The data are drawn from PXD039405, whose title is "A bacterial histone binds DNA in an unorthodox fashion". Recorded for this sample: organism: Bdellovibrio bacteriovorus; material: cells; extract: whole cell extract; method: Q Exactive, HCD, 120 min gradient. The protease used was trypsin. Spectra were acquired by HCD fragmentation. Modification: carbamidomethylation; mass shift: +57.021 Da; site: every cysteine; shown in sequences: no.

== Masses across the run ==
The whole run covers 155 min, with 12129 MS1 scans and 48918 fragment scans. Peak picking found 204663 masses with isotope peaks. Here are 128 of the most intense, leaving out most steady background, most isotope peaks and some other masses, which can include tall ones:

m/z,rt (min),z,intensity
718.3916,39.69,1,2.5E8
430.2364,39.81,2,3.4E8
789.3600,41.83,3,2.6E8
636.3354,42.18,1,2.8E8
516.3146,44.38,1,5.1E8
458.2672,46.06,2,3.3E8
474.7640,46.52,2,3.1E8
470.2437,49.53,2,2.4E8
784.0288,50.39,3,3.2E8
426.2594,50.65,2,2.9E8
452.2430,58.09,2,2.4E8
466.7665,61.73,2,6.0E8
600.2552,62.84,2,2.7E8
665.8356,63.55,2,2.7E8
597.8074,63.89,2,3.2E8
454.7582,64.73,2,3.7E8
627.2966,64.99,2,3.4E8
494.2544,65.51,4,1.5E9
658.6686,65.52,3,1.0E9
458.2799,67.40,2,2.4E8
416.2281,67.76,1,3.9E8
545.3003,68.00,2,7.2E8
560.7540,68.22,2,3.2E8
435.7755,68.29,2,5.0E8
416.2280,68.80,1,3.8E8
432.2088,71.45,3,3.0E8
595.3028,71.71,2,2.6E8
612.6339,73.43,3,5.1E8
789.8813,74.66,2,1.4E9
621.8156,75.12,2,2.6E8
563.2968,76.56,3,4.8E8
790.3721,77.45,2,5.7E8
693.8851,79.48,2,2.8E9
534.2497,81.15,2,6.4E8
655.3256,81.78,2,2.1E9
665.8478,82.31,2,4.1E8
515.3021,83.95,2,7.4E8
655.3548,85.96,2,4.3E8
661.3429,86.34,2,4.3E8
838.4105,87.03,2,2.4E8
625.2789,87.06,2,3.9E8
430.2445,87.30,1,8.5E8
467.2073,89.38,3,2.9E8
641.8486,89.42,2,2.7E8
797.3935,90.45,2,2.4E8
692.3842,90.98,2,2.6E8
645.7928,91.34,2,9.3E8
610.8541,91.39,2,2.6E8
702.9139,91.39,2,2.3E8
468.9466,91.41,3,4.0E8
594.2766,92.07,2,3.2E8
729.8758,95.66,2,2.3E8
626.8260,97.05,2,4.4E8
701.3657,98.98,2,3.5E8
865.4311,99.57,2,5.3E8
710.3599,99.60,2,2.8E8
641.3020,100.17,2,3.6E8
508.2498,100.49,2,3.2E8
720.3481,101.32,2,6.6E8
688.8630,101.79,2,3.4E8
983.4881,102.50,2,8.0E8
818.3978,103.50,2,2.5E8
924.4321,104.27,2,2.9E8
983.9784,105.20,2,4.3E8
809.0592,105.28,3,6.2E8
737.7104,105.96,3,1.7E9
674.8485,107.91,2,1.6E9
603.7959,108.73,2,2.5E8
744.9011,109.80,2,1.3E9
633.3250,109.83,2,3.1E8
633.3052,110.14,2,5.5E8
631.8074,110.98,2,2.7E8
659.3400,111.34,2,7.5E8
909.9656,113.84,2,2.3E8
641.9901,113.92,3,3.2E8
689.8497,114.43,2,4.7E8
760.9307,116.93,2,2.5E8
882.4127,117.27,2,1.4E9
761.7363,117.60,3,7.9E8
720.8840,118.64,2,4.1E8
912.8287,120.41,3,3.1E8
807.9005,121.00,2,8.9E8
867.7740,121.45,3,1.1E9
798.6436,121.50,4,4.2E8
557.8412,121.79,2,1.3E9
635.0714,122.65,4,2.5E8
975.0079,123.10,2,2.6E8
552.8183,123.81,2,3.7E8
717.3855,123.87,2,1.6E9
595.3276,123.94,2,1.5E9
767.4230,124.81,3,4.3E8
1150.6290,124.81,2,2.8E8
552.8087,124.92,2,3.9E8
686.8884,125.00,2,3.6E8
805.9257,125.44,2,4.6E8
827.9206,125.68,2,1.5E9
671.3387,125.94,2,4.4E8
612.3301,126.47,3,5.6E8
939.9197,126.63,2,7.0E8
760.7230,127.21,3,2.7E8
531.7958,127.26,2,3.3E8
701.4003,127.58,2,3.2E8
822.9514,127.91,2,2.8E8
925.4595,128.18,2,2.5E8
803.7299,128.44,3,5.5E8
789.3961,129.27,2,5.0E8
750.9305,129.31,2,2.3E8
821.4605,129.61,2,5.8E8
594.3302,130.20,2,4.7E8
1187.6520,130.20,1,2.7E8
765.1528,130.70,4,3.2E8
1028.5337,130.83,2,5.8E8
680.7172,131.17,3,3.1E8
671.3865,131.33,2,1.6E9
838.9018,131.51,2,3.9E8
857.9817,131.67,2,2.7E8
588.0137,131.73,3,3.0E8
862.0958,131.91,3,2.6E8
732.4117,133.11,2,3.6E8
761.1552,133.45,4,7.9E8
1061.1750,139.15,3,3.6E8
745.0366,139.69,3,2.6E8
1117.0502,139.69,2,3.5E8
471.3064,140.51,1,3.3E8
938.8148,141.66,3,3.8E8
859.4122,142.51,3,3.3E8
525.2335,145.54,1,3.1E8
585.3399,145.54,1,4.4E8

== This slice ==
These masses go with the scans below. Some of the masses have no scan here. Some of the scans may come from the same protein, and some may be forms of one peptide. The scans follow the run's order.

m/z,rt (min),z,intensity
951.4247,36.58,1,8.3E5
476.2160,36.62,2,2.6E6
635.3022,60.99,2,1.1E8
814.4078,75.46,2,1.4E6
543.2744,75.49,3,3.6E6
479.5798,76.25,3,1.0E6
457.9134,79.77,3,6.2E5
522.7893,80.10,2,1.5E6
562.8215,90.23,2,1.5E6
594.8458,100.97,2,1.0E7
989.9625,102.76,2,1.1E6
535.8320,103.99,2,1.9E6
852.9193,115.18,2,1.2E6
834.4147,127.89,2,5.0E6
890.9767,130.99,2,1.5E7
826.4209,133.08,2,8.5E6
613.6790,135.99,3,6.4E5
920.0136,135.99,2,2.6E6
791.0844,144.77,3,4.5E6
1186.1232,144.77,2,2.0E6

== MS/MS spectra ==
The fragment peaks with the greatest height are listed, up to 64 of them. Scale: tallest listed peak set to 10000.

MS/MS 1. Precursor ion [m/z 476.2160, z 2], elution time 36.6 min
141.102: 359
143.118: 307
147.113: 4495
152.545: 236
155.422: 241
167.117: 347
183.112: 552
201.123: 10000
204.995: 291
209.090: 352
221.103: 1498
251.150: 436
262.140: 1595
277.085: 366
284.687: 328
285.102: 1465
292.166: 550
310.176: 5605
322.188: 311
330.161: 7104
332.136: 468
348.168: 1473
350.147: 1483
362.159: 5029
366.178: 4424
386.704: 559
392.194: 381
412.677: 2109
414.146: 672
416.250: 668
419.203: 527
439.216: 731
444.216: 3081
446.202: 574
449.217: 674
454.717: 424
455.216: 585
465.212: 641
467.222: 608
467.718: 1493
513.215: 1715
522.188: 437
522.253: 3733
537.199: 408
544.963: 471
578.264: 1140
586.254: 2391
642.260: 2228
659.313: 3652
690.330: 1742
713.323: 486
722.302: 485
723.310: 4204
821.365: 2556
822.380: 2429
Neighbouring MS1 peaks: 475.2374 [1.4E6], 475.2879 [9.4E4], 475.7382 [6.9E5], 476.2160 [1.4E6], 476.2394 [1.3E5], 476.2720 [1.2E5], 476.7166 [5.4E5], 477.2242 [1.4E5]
Rank 1: DLHM[Oxidation]EYK
ID confidence: 99%
Ion assignments: 201.123: a2 | 330.161: y5-CH4SO^2 | 310.176: y2 | 362.159: y5^2 | 147.113: y1 | 366.178: b3 | 723.310: y5 | 522.253: y4-CH4SO | 659.313: y5-CH4SO | 444.216: prec-CH4SO^2 | 586.254: y4 | 642.260: b5 | 513.215: b4 | 348.168: b3-H2O | 285.102: int HM[Oxidation] | 439.216: y3 | 449.217: b4-CH4SO | 414.146: int HM[Oxidation]E | 292.166: y2-H2O | 251.150: int LH | 277.085: int M[Oxidation]E

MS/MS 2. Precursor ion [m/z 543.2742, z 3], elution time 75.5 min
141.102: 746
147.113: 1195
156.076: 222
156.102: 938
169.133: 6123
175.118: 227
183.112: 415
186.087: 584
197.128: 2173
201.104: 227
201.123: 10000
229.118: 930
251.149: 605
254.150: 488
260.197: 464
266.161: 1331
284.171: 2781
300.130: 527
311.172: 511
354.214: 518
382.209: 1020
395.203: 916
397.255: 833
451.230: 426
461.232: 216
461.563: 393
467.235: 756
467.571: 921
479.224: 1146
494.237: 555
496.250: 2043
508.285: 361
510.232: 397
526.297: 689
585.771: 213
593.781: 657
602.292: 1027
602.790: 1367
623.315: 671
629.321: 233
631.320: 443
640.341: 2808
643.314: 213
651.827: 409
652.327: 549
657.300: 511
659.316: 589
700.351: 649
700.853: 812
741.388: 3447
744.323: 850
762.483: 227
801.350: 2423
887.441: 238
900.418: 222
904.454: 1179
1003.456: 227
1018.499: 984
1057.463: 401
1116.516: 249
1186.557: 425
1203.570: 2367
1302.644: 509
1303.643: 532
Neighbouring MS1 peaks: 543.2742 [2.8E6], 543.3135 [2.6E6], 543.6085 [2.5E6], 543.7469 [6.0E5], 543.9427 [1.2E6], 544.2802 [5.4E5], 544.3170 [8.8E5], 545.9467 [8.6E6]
Rank 1: DIPVGGANYTNEIHK
ID confidence: 99%
Ion assignments: 201.123: a2 | 169.133: int PV-CO | 741.388: y6 | 640.341: y5 | 284.171: y2 | 1203.570: y11 | 197.128: int PV | 496.250: int PVGGAN | 602.790: y11^2 iso1 | 266.161: y2-H2O | 147.113: y1 | 904.454: y7 | 602.292: y11^2 | 382.209: int PVGGA | 1018.499: y8 | 229.118: b2 | 467.571: y13^3 iso1 | 397.255: y3 | 700.853: y13^2 iso1 | 467.235: y13^3 | 526.297: y4 | 623.315: y5-NH3 | 593.781: y11-NH3^2 | 700.351: y13^2 | 251.149: int IH | 186.087: int AN | 494.237: int NEIH | 652.327: y12^2 iso1 | 1303.643: y12 iso1 | 300.130: int GGAN | 311.172: int PVGG | 1302.644: y12 | 254.150: int PVG | 1186.557: y11-NH3 | 651.827: y12^2 | 508.285: y4-H2O | 643.314: y12-NH3^2

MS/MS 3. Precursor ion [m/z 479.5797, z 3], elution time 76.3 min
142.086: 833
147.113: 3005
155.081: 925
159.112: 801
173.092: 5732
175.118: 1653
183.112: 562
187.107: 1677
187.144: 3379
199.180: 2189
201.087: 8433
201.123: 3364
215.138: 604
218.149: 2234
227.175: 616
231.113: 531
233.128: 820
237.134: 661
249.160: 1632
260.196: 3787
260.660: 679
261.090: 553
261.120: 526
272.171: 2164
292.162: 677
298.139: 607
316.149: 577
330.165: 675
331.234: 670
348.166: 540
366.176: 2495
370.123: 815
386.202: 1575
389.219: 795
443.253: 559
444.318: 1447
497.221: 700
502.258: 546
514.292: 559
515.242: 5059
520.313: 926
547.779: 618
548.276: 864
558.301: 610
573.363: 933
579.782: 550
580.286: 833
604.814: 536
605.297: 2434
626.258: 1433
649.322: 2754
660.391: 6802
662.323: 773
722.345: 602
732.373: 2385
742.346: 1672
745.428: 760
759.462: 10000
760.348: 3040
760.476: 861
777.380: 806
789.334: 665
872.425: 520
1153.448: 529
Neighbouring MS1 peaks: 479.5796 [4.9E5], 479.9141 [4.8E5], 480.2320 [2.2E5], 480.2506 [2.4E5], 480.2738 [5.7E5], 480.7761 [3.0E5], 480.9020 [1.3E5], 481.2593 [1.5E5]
Rank 1: DLHMEYKPYKI
ID confidence: 90%
Ion assignments: 260.196: y2 | 201.123: a2 | 366.176: b3 | 626.258: b5 | 520.313: y4 | 497.221: b4 | 260.660: y4^2 | 789.334: b6 | 348.166: b3-H2O | 604.814: y9^2

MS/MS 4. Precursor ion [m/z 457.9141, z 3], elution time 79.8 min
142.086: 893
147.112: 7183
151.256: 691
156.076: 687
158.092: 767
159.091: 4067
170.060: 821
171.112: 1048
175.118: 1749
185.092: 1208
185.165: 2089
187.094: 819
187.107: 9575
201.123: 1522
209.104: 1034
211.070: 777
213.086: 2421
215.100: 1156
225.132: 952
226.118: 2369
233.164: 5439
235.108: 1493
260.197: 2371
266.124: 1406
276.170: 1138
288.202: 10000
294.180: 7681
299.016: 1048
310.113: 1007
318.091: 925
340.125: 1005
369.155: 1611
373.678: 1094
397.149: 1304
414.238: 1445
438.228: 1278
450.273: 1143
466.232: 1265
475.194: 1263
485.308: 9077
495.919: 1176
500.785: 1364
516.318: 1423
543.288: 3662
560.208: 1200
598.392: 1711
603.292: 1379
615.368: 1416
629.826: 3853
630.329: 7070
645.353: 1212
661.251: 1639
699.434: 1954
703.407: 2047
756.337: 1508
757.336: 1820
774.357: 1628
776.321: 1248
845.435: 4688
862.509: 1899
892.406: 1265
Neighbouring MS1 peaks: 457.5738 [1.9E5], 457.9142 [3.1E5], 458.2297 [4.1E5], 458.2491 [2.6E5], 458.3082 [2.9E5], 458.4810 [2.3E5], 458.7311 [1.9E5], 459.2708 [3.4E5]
Rank 1: LGSDHYTLPQLK
ID confidence: 99%
Ion assignments: 485.308: y4 | 147.112: y1 | 629.826: y11^2 | 260.197: y2 | 699.434: y6 | 862.509: y7 | 598.392: y5 | 774.357: b7 | 756.337: b7-H2O | 397.149: int GSDH | 171.112: b2 | 340.125: int SDH

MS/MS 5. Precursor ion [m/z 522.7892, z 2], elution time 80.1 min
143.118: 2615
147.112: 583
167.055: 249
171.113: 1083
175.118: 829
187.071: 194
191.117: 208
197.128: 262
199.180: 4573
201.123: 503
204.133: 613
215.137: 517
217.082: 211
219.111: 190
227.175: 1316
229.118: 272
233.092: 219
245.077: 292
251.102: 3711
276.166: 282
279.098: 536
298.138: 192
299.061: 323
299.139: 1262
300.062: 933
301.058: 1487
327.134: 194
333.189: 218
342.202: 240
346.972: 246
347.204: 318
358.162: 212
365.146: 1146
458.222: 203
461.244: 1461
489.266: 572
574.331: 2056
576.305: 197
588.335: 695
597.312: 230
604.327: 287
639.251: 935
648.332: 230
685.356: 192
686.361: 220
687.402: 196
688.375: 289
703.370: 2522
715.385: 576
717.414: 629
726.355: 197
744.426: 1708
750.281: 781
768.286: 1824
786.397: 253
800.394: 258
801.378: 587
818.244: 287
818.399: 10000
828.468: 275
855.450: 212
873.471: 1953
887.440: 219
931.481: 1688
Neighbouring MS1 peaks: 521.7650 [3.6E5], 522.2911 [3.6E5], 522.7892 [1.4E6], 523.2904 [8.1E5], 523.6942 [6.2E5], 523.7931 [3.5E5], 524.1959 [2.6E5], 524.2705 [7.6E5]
Rank 1: LLDELNATR
ID confidence: 99%
Ion assignments: 818.399: y7 | 199.180: a2 | 703.370: y6 | 574.331: y5 | 931.481: y8 | 461.244: y4 | 227.175: b2 | 175.118: y1 | 801.378: y7-NH3 | 201.123: int LD-CO | 347.204: y3 | 245.077: int DE | 276.166: y2 | 229.118: int LD | 800.394: y7-H2O | 342.202: b3 | 358.162: int LDE | 217.082: int DE-CO | 685.356: y6-H2O

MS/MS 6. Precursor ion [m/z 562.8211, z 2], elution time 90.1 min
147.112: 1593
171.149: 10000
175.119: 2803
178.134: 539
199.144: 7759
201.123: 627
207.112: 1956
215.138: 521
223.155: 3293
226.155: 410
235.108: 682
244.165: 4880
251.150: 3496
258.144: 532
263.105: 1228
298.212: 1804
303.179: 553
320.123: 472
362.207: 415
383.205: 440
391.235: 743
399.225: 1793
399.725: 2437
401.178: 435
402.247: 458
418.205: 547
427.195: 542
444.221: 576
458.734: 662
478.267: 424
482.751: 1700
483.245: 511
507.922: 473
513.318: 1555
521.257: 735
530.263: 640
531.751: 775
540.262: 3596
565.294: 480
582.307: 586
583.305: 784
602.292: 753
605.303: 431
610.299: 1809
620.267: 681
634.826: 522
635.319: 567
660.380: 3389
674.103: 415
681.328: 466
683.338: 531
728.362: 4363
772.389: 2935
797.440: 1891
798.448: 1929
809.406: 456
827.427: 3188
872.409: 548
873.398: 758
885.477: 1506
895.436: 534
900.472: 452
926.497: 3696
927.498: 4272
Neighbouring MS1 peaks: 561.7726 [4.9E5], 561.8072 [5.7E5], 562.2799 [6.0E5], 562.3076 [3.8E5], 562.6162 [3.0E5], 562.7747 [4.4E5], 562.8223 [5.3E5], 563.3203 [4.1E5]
Rank 1: VVVVYSSFPK
ID confidence: 99%
Ion assignments: 171.149: a2 | 199.144: b2 | 244.165: y2 | 728.362: y6 | 927.498: y8 iso1 | 926.497: y8 | 827.427: y7 | 298.212: b3 | 147.112: y1 | 391.235: y3 | 565.294: y5 | 478.267: y4 | 362.207: int VVY | 226.155: y2-H2O

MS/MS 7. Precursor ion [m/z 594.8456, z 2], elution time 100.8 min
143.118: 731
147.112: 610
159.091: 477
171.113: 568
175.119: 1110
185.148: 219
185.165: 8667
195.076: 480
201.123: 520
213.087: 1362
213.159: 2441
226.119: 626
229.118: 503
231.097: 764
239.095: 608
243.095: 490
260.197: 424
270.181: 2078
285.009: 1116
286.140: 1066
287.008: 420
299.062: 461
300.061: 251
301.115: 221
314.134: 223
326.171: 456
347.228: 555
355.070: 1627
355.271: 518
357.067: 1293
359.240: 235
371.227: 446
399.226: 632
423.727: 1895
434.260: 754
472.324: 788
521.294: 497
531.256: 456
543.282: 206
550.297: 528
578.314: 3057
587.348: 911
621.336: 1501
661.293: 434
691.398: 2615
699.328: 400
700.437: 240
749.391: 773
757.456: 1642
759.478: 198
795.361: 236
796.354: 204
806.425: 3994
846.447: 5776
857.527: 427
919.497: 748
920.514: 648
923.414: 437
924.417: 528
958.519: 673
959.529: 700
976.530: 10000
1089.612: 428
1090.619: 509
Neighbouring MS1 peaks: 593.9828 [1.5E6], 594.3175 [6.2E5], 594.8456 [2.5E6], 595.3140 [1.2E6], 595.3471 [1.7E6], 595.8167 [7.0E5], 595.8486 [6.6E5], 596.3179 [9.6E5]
Rank 1: VIGLDIGSSSIK
ID confidence: 99%
Ion assignments: 976.530: y10 | 185.165: a2 | 806.425: y8 | 578.314: y6 | 691.398: y7 | 213.159: b2 | 270.181: b3 | 286.140: int GLD | 434.260: y4 | 143.118: int IG-CO | 959.529: y10-H2O iso1 | 958.519: y10-H2O | 399.226: int IGLD | 147.112: y1 | 171.113: int IG | 347.228: y3 | 201.123: int SI | 1090.619: y11 iso1 | 229.118: int LD | 521.294: y5 | 1089.612: y11 | 260.197: y2

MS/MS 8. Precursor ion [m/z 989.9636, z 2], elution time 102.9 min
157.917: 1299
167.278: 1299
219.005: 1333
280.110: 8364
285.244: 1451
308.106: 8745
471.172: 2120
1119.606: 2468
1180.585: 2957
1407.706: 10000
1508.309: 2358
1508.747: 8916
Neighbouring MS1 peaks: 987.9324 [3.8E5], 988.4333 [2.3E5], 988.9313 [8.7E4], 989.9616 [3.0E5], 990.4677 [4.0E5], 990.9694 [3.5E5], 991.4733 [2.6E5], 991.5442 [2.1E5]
Rank 1: CFYTGGSSATSGLVETVSR
ID confidence: 60%
Close rivals: anything else, probability 40%
Ion assignments: 1407.706: y15 | 1508.747: y16 | 308.106: b2 | 280.110: a2 | 1119.606: y11 | 471.172: b3

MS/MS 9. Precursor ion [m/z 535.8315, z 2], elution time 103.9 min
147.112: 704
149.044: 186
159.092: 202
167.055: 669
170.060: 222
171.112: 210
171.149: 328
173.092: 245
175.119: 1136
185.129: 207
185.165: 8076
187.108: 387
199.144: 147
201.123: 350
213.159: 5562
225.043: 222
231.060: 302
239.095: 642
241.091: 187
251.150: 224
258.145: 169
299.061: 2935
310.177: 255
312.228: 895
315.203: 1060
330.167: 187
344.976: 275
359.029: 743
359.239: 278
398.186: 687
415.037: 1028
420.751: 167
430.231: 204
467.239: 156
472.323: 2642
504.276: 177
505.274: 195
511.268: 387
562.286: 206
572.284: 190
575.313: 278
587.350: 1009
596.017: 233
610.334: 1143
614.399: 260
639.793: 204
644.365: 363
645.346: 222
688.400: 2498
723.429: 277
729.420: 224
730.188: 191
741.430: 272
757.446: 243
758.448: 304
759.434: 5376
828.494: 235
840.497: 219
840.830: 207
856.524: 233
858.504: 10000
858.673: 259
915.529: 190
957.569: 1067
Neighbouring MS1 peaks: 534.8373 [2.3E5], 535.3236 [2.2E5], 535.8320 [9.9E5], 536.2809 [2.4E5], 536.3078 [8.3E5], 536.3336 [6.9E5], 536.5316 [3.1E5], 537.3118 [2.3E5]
Rank 1: IVVATDLLAR
ID confidence: 99%
Ion assignments: 858.504: y8 | 185.165: a2 | 213.159: b2 | 759.434: y7 | 472.323: y4 | 688.400: y6 | 175.119: y1 | 957.569: y9 | 587.350: y5 | 312.228: b3 | 171.149: int VV-CO | 359.239: y3 | 741.430: y7-H2O | 173.092: int AT | 840.497: y8-H2O | 171.112: int VA | 185.129: int LA | 330.167: int TDL | 420.751: y8-H2O^2 | 199.144: int VV
Probably co-isolated: VLVLTIDPAK [z=2] - 147.112: y1 | 315.203: y3 | 430.231: y4 | 644.365: y6 | 757.446: y7

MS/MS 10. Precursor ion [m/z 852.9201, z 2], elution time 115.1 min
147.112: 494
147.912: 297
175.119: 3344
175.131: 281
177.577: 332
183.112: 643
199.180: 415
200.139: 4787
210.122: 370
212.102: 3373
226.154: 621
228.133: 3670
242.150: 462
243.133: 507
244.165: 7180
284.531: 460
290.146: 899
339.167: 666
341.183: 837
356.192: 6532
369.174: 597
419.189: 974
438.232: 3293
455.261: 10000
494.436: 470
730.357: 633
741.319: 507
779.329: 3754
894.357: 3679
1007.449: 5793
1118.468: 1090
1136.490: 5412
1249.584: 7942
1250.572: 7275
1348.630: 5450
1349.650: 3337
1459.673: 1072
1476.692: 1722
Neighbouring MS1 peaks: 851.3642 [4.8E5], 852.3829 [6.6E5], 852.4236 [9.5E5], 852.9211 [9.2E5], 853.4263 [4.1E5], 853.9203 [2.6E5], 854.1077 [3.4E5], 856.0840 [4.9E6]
Rank 1: NLQVLELDCTVEDR picked at isotope +1
ID confidence: 50%
Close rivals: NIQVLELDCTVEDR picked at isotope +1, probability 50%
Leucine and isoleucine cannot be told apart here.
Ion assignments, taking the likeliest candidate: 455.261: b4 | 1249.584: y10 | 356.192: b3 | 1007.449: y8 | 1348.630: y11 | 1136.490: y9 | 200.139: a2 | 779.329: y6 | 894.357: y7 | 228.133: b2 | 175.119: y1 | 438.232: b4-NH3 | 1476.692: y12 | 1118.468: y9-H2O | 1459.673: y12-NH3 | 419.189: y3 | 290.146: y2 | 339.167: b3-NH3 | 243.133: int LE | 242.150: int LQ | 210.122: b2-H2O

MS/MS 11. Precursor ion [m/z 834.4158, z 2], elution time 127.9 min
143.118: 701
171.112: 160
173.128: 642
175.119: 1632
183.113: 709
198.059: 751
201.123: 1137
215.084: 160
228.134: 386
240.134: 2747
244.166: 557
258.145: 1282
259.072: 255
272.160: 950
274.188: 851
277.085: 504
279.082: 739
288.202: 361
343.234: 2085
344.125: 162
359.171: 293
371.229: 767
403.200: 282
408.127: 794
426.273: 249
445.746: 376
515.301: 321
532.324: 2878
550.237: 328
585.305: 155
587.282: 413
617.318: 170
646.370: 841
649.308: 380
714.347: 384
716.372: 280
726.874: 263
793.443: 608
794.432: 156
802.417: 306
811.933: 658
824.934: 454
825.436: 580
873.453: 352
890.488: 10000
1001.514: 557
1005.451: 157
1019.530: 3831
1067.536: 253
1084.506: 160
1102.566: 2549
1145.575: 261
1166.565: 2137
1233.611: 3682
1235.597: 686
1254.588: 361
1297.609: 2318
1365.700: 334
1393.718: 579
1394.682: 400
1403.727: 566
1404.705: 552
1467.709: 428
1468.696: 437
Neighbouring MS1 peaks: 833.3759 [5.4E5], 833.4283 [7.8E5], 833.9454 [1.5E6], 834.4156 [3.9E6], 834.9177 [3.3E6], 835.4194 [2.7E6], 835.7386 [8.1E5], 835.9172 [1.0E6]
Rank 1: VTGIMM[Oxidation]EPFNPFLR
ID confidence: 99%
Ion assignments: 890.488: y7 | 1019.530: y8 | 1233.611: y10-CH4SO | 532.324: y4 | 240.134: b3-H2O | 1102.566: y9-CH4SO | 1297.609: y10 | 1166.565: y9 | 343.234: a4 | 175.119: y1 | 258.145: b3 | 201.123: b2 | 272.160: int TGI | 646.370: y5 | 408.127: int MM[Oxidation]E | 371.229: b4 | 279.082: int MM[Oxidation] | 183.113: b2-H2O | 143.118: int GI-CO | 173.128: a2 | 793.443: y6 | 1001.514: y8-H2O | 277.085: int M[Oxidation]E | 1467.709: y12 | 714.347: b7-CH4SO | 649.308: b6 | 445.746: y7^2 | 288.202: y2 | 873.453: y7-NH3 | 515.301: y4-NH3 | 802.417: prec-CH4SO^2 | 359.171: int PFN | 403.200: int TGIM | 716.372: int PFNPFL | 259.072: int M[Oxidation]E-H2O | 171.112: int GI | 585.305: b6-CH4SO

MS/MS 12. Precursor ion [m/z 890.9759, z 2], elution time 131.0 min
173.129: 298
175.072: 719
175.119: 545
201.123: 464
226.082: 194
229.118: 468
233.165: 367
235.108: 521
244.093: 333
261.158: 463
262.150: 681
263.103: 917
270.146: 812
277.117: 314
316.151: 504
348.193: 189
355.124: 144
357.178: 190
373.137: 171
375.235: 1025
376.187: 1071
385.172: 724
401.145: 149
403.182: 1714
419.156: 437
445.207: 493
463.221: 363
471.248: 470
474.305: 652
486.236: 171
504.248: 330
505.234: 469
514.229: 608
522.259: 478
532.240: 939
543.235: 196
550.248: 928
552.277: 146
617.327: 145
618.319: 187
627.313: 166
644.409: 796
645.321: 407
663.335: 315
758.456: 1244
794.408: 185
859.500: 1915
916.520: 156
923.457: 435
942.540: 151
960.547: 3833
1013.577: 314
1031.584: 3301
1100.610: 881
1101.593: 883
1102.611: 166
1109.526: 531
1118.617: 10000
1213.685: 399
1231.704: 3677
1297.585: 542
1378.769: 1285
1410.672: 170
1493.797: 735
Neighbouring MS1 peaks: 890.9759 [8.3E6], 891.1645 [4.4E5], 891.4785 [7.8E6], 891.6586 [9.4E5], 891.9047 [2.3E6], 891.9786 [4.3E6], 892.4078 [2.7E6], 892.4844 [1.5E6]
Rank 1: SSLDFLSATTNGLVLSR
ID confidence: 99%
Ion assignments: 1118.617: y11 | 960.547: y9 | 1231.704: y12 | 1031.584: y10 | 859.500: y8 | 403.182: b4 | 1378.769: y13 | 758.456: y7 | 376.187: int LDF | 375.235: y3 | 532.240: b5-H2O | 550.248: b5 | 263.103: int DF | 1101.593: y11-NH3 | 1100.610: y11-H2O | 270.146: b3-H2O | 644.409: y6 | 1493.797: y14 | 385.172: b4-H2O | 175.072: b2 | 262.150: y2 | 474.305: y4 | 175.119: y1 | 235.108: int DF-CO | 316.151: int SLD | 522.259: a5 | 229.118: int LD | 201.123: int SL | 261.158: int FL | 645.321: b6-H2O | 1213.685: y12-H2O | 233.165: int FL-CO | 463.221: int SLDF | 663.335: b6 | 1013.577: y10-H2O | 173.129: int SL-CO | 348.193: int FLS | 942.540: y9-H2O
Probably co-isolated: ENELGMWEELNSFGK [z=2] - 244.093: b2 | 373.137: b3 | 552.277: y5 | 794.408: y7 | 1109.526: y9 | 1297.585: y11 | 1410.672: y12

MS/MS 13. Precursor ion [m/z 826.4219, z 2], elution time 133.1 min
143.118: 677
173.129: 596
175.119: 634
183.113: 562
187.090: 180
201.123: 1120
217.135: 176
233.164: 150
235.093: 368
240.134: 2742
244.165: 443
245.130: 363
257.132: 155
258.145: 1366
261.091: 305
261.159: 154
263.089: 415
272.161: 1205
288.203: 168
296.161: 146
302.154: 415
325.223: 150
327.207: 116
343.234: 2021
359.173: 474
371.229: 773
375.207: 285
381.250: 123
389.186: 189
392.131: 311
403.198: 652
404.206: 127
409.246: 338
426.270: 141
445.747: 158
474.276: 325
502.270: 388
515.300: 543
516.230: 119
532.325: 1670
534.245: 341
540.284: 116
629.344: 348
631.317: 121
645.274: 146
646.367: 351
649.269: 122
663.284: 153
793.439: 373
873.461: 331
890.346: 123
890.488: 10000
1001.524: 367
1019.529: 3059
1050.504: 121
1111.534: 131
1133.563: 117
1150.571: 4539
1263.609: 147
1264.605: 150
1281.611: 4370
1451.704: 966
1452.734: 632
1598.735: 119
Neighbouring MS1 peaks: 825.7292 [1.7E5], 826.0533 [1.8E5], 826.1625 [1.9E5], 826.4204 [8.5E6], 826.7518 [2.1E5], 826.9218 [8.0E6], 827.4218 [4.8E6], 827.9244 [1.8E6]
Relative to scan 11, this peptide measures about 15.99 Da lighter. Recurring here: scan 11's y1, y2, y4, y5, y6, y7, y7^2 and y8. Shifted by that mass: scan 11's y9 to 1150.571, y10 to 1281.611, y12 to 1451.704.
Rank 1: VTGIMMEPFNPFLR
ID confidence: 99%
Ion assignments: 890.488: y7 | 1150.571: y9 | 1281.611: y10 | 1019.529: y8 | 240.134: b3-H2O | 343.234: a4 | 532.325: y4 | 258.145: b3 | 272.161: int TGI | 201.123: b2 | 1451.704: y12 | 371.229: b4 | 403.198: int TGIM | 175.119: y1 | 173.129: a2 | 183.113: b2-H2O | 515.300: y4-NH3 | 359.173: int PFN | 302.154: int GIM | 263.089: int MM | 502.270: b5 | 793.439: y6 | 235.093: int MM-CO | 1001.524: y8-H2O | 245.130: int IM | 646.367: y5 | 629.344: y5-NH3 | 873.461: y7-NH3 | 474.276: a5 | 392.131: int MME | 261.091: int ME | 217.135: int IM-CO | 288.203: y2 | 445.747: y7^2 | 261.159: int FL | 1264.605: y10-H2O iso1 | 233.164: int FL-CO | 1263.609: y10-H2O

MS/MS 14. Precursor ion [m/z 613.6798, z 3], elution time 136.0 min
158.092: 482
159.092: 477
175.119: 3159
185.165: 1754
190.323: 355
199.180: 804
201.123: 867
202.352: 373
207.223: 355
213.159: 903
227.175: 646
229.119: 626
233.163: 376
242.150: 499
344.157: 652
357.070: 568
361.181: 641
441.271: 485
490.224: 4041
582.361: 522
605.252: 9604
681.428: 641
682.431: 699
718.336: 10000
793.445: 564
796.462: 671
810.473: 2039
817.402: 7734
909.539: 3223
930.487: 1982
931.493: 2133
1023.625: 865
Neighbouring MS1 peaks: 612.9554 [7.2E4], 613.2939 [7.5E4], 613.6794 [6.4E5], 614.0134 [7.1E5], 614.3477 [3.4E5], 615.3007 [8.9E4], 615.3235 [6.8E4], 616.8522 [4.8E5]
Rank 1: LLLQNVEVIVLDEADR
ID confidence: 99%
Ion assignments: 718.336: y6 | 605.252: y5 | 817.402: y7 | 490.224: y4 | 909.539: b8 | 175.119: y1 | 931.493: y8 iso1 | 810.473: b7 | 930.487: y8 | 185.165: int VI-CO | 213.159: int VI | 201.123: int VE-CO | 199.180: a2 | 344.157: y3-NH3 | 227.175: b2 | 361.181: y3 | 681.428: b6 | 229.119: int VE | 793.445: b7-NH3 | 582.361: b5 | 242.150: int LQ | 441.271: int VEVI | 158.092: y1-NH3

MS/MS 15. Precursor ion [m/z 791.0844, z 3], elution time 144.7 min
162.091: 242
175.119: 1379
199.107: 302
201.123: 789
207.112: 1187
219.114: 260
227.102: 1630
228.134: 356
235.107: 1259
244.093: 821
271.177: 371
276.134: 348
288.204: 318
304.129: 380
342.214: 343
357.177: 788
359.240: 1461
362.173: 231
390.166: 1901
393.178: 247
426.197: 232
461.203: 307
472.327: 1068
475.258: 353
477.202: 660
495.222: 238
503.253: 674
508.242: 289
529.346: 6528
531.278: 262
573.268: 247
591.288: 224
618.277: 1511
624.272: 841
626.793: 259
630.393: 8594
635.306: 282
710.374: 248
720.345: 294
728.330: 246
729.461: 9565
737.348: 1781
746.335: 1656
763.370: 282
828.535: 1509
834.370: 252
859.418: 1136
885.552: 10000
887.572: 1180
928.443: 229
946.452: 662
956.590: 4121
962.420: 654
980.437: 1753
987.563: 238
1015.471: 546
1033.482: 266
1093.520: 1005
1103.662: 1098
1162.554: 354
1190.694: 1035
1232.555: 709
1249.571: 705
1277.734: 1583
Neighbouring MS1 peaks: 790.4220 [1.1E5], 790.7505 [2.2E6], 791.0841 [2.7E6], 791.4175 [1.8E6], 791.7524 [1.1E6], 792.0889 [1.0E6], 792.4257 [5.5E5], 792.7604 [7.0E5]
Rank 1: FSPEYLDQISSFAGVVTGLALR picked at isotope +1
ID confidence: 99%
Ion assignments: 885.552: y9 | 729.461: y7 | 630.393: y6 | 529.346: y5 | 956.590: y10 | 390.166: int PEY | 737.348: b6 | 980.437: b8 | 746.335: int PEYLDQ | 227.102: int PE | 1277.734: y13 | 618.277: int PEYLD | 828.535: y8 | 359.240: y3 | 175.119: y1 | 235.107: b2 | 207.112: a2 | 1103.662: y11 | 472.327: y4 | 1190.694: y12 | 1093.520: b9 | 624.272: b5 | 244.093: int DQ | 201.123: int IS | 357.177: int LDQ | 1249.571: b11-H2O | 503.253: int PEYL | 477.202: int SPEY | 962.420: b8-H2O | 271.177: y2-NH3 | 228.134: int AGV | 1162.554: b10-H2O | 276.134: int FAG | 342.214: y3-NH3 | 288.204: y2 | 461.203: b4 | 199.107: int PE-CO | 219.114: int FA | 834.370: b7-H2O | 393.178: int SSFA

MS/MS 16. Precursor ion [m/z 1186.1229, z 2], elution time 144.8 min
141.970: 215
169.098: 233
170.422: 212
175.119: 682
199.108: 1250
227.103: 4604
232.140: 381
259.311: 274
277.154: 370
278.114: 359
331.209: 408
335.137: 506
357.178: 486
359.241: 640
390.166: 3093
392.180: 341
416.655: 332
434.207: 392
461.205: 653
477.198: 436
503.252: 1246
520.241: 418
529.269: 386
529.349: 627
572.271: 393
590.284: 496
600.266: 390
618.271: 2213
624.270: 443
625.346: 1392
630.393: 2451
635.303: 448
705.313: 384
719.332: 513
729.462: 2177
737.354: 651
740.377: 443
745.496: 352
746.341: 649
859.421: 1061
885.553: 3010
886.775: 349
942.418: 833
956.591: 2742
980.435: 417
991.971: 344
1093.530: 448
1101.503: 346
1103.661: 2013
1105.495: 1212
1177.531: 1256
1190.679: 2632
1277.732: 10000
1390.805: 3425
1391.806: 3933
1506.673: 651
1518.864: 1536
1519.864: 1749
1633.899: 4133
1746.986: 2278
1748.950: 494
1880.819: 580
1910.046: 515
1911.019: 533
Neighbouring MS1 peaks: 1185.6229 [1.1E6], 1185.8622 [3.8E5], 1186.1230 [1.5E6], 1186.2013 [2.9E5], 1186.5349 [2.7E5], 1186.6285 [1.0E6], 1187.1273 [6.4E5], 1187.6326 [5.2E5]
Rank 1: FSPEYLDQISSFAGVVTGLALR picked at isotope +1
ID confidence: 99%
Ion assignments: 1277.732: y13 | 227.103: int PE | 1633.899: y16 | 1391.806: y14 iso1 | 1390.805: y14 | 390.166: int PEY | 885.553: y9 | 956.591: y10 | 1190.679: y12 | 630.393: y6 | 1746.986: y17 | 729.462: y7 | 1103.661: y11 | 1519.864: y15 iso1 | 1518.864: y15 | 199.108: int PE-CO | 503.252: int PEYL | 175.119: y1 | 461.205: b4 | 737.354: b6 | 746.341: int PEYLDQ | 359.241: y3 | 529.349: y5 | 1910.046: y18 | 719.332: b6-H2O | 357.178: int LDQ | 1093.530: b9 | 624.270: b5 | 477.198: int SPEY | 520.241: int YLDQ | 980.435: b8 | 277.154: int YL | 392.180: int YLD

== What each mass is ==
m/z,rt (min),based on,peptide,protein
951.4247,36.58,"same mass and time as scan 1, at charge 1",DLHM[Oxidation]EYK,alaDH
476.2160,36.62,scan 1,DLHM[Oxidation]EYK,alaDH
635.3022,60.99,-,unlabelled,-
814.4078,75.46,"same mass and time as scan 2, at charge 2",DIPVGGANYTNEIHK,pilM
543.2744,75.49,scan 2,DIPVGGANYTNEIHK,pilM
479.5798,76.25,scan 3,DLHMEYKPYKI,alaDH
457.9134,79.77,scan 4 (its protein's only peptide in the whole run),LGSDHYTLPQLK,Transmembrane signal peptide protein (Q6ML04) (rests on one peptide)
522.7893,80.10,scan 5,LLDELNATR,ATP-dependent RNA helicase (A0A1Z3NCA9)
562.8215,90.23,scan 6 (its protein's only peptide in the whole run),VVVVYSSFPK,Uncharacterized protein (Q6MKS7) (rests on one peptide)
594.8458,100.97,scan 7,VIGLDIGSSSIK,pilM
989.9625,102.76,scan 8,CFYTGGSSATSGLVETVSR (uncertain),"pilM, if the peptide is right"
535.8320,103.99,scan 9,IVVATDLLAR,ATP-dependent RNA helicase (A0A1Z3NCA9)
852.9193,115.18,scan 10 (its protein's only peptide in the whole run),NLQVLELDCTVEDR picked at isotope +1 (I or L uncertain),Uncharacterized protein (Q6MKS7) (rests on one peptide)
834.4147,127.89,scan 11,VTGIMM[Oxidation]EPFNPFLR,pilM
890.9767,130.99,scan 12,SSLDFLSATTNGLVLSR,pilM
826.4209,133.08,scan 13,VTGIMMEPFNPFLR,pilM
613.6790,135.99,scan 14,LLLQNVEVIVLDEADR,ATP-dependent RNA helicase (A0A1Z3NCA9)
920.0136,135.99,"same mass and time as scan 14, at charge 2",LLLQNVEVIVLDEADR,ATP-dependent RNA helicase (A0A1Z3NCA9)
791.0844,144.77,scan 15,FSPEYLDQISSFAGVVTGLALR picked at isotope +1,pilM
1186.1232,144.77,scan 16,FSPEYLDQISSFAGVVTGLALR picked at isotope +1,pilM

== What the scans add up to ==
- Scans 1 and 3: 2 peptides of Alanine dehydrogenase (alaDH, Q6MKC3). These scans cover residues 358-368 of its 368 residues.
- Scans 2, 7, 11, 12, 13, 15 and 16: 5 peptides of Fimbrial assembly membrane protein (pilM, Q6MPJ0). These scans cover residues 8-19, 210-224, 267-283, 303-316 and 324-345 of its 351 residues. Scan 8 may belong here too.
- Scans 5, 9 and 14: 3 peptides of ATP-dependent RNA helicase (B9G79_16745, A0A1Z3NCA9). These scans cover residues 170-185, 262-270 and 323-332 of its 473 residues.
- Scans 6 and 10: 2 peptides of Uncharacterized protein (Bd2306, Q6MKS7). These scans cover residues 83-96 and 111-120 of its 165 residues.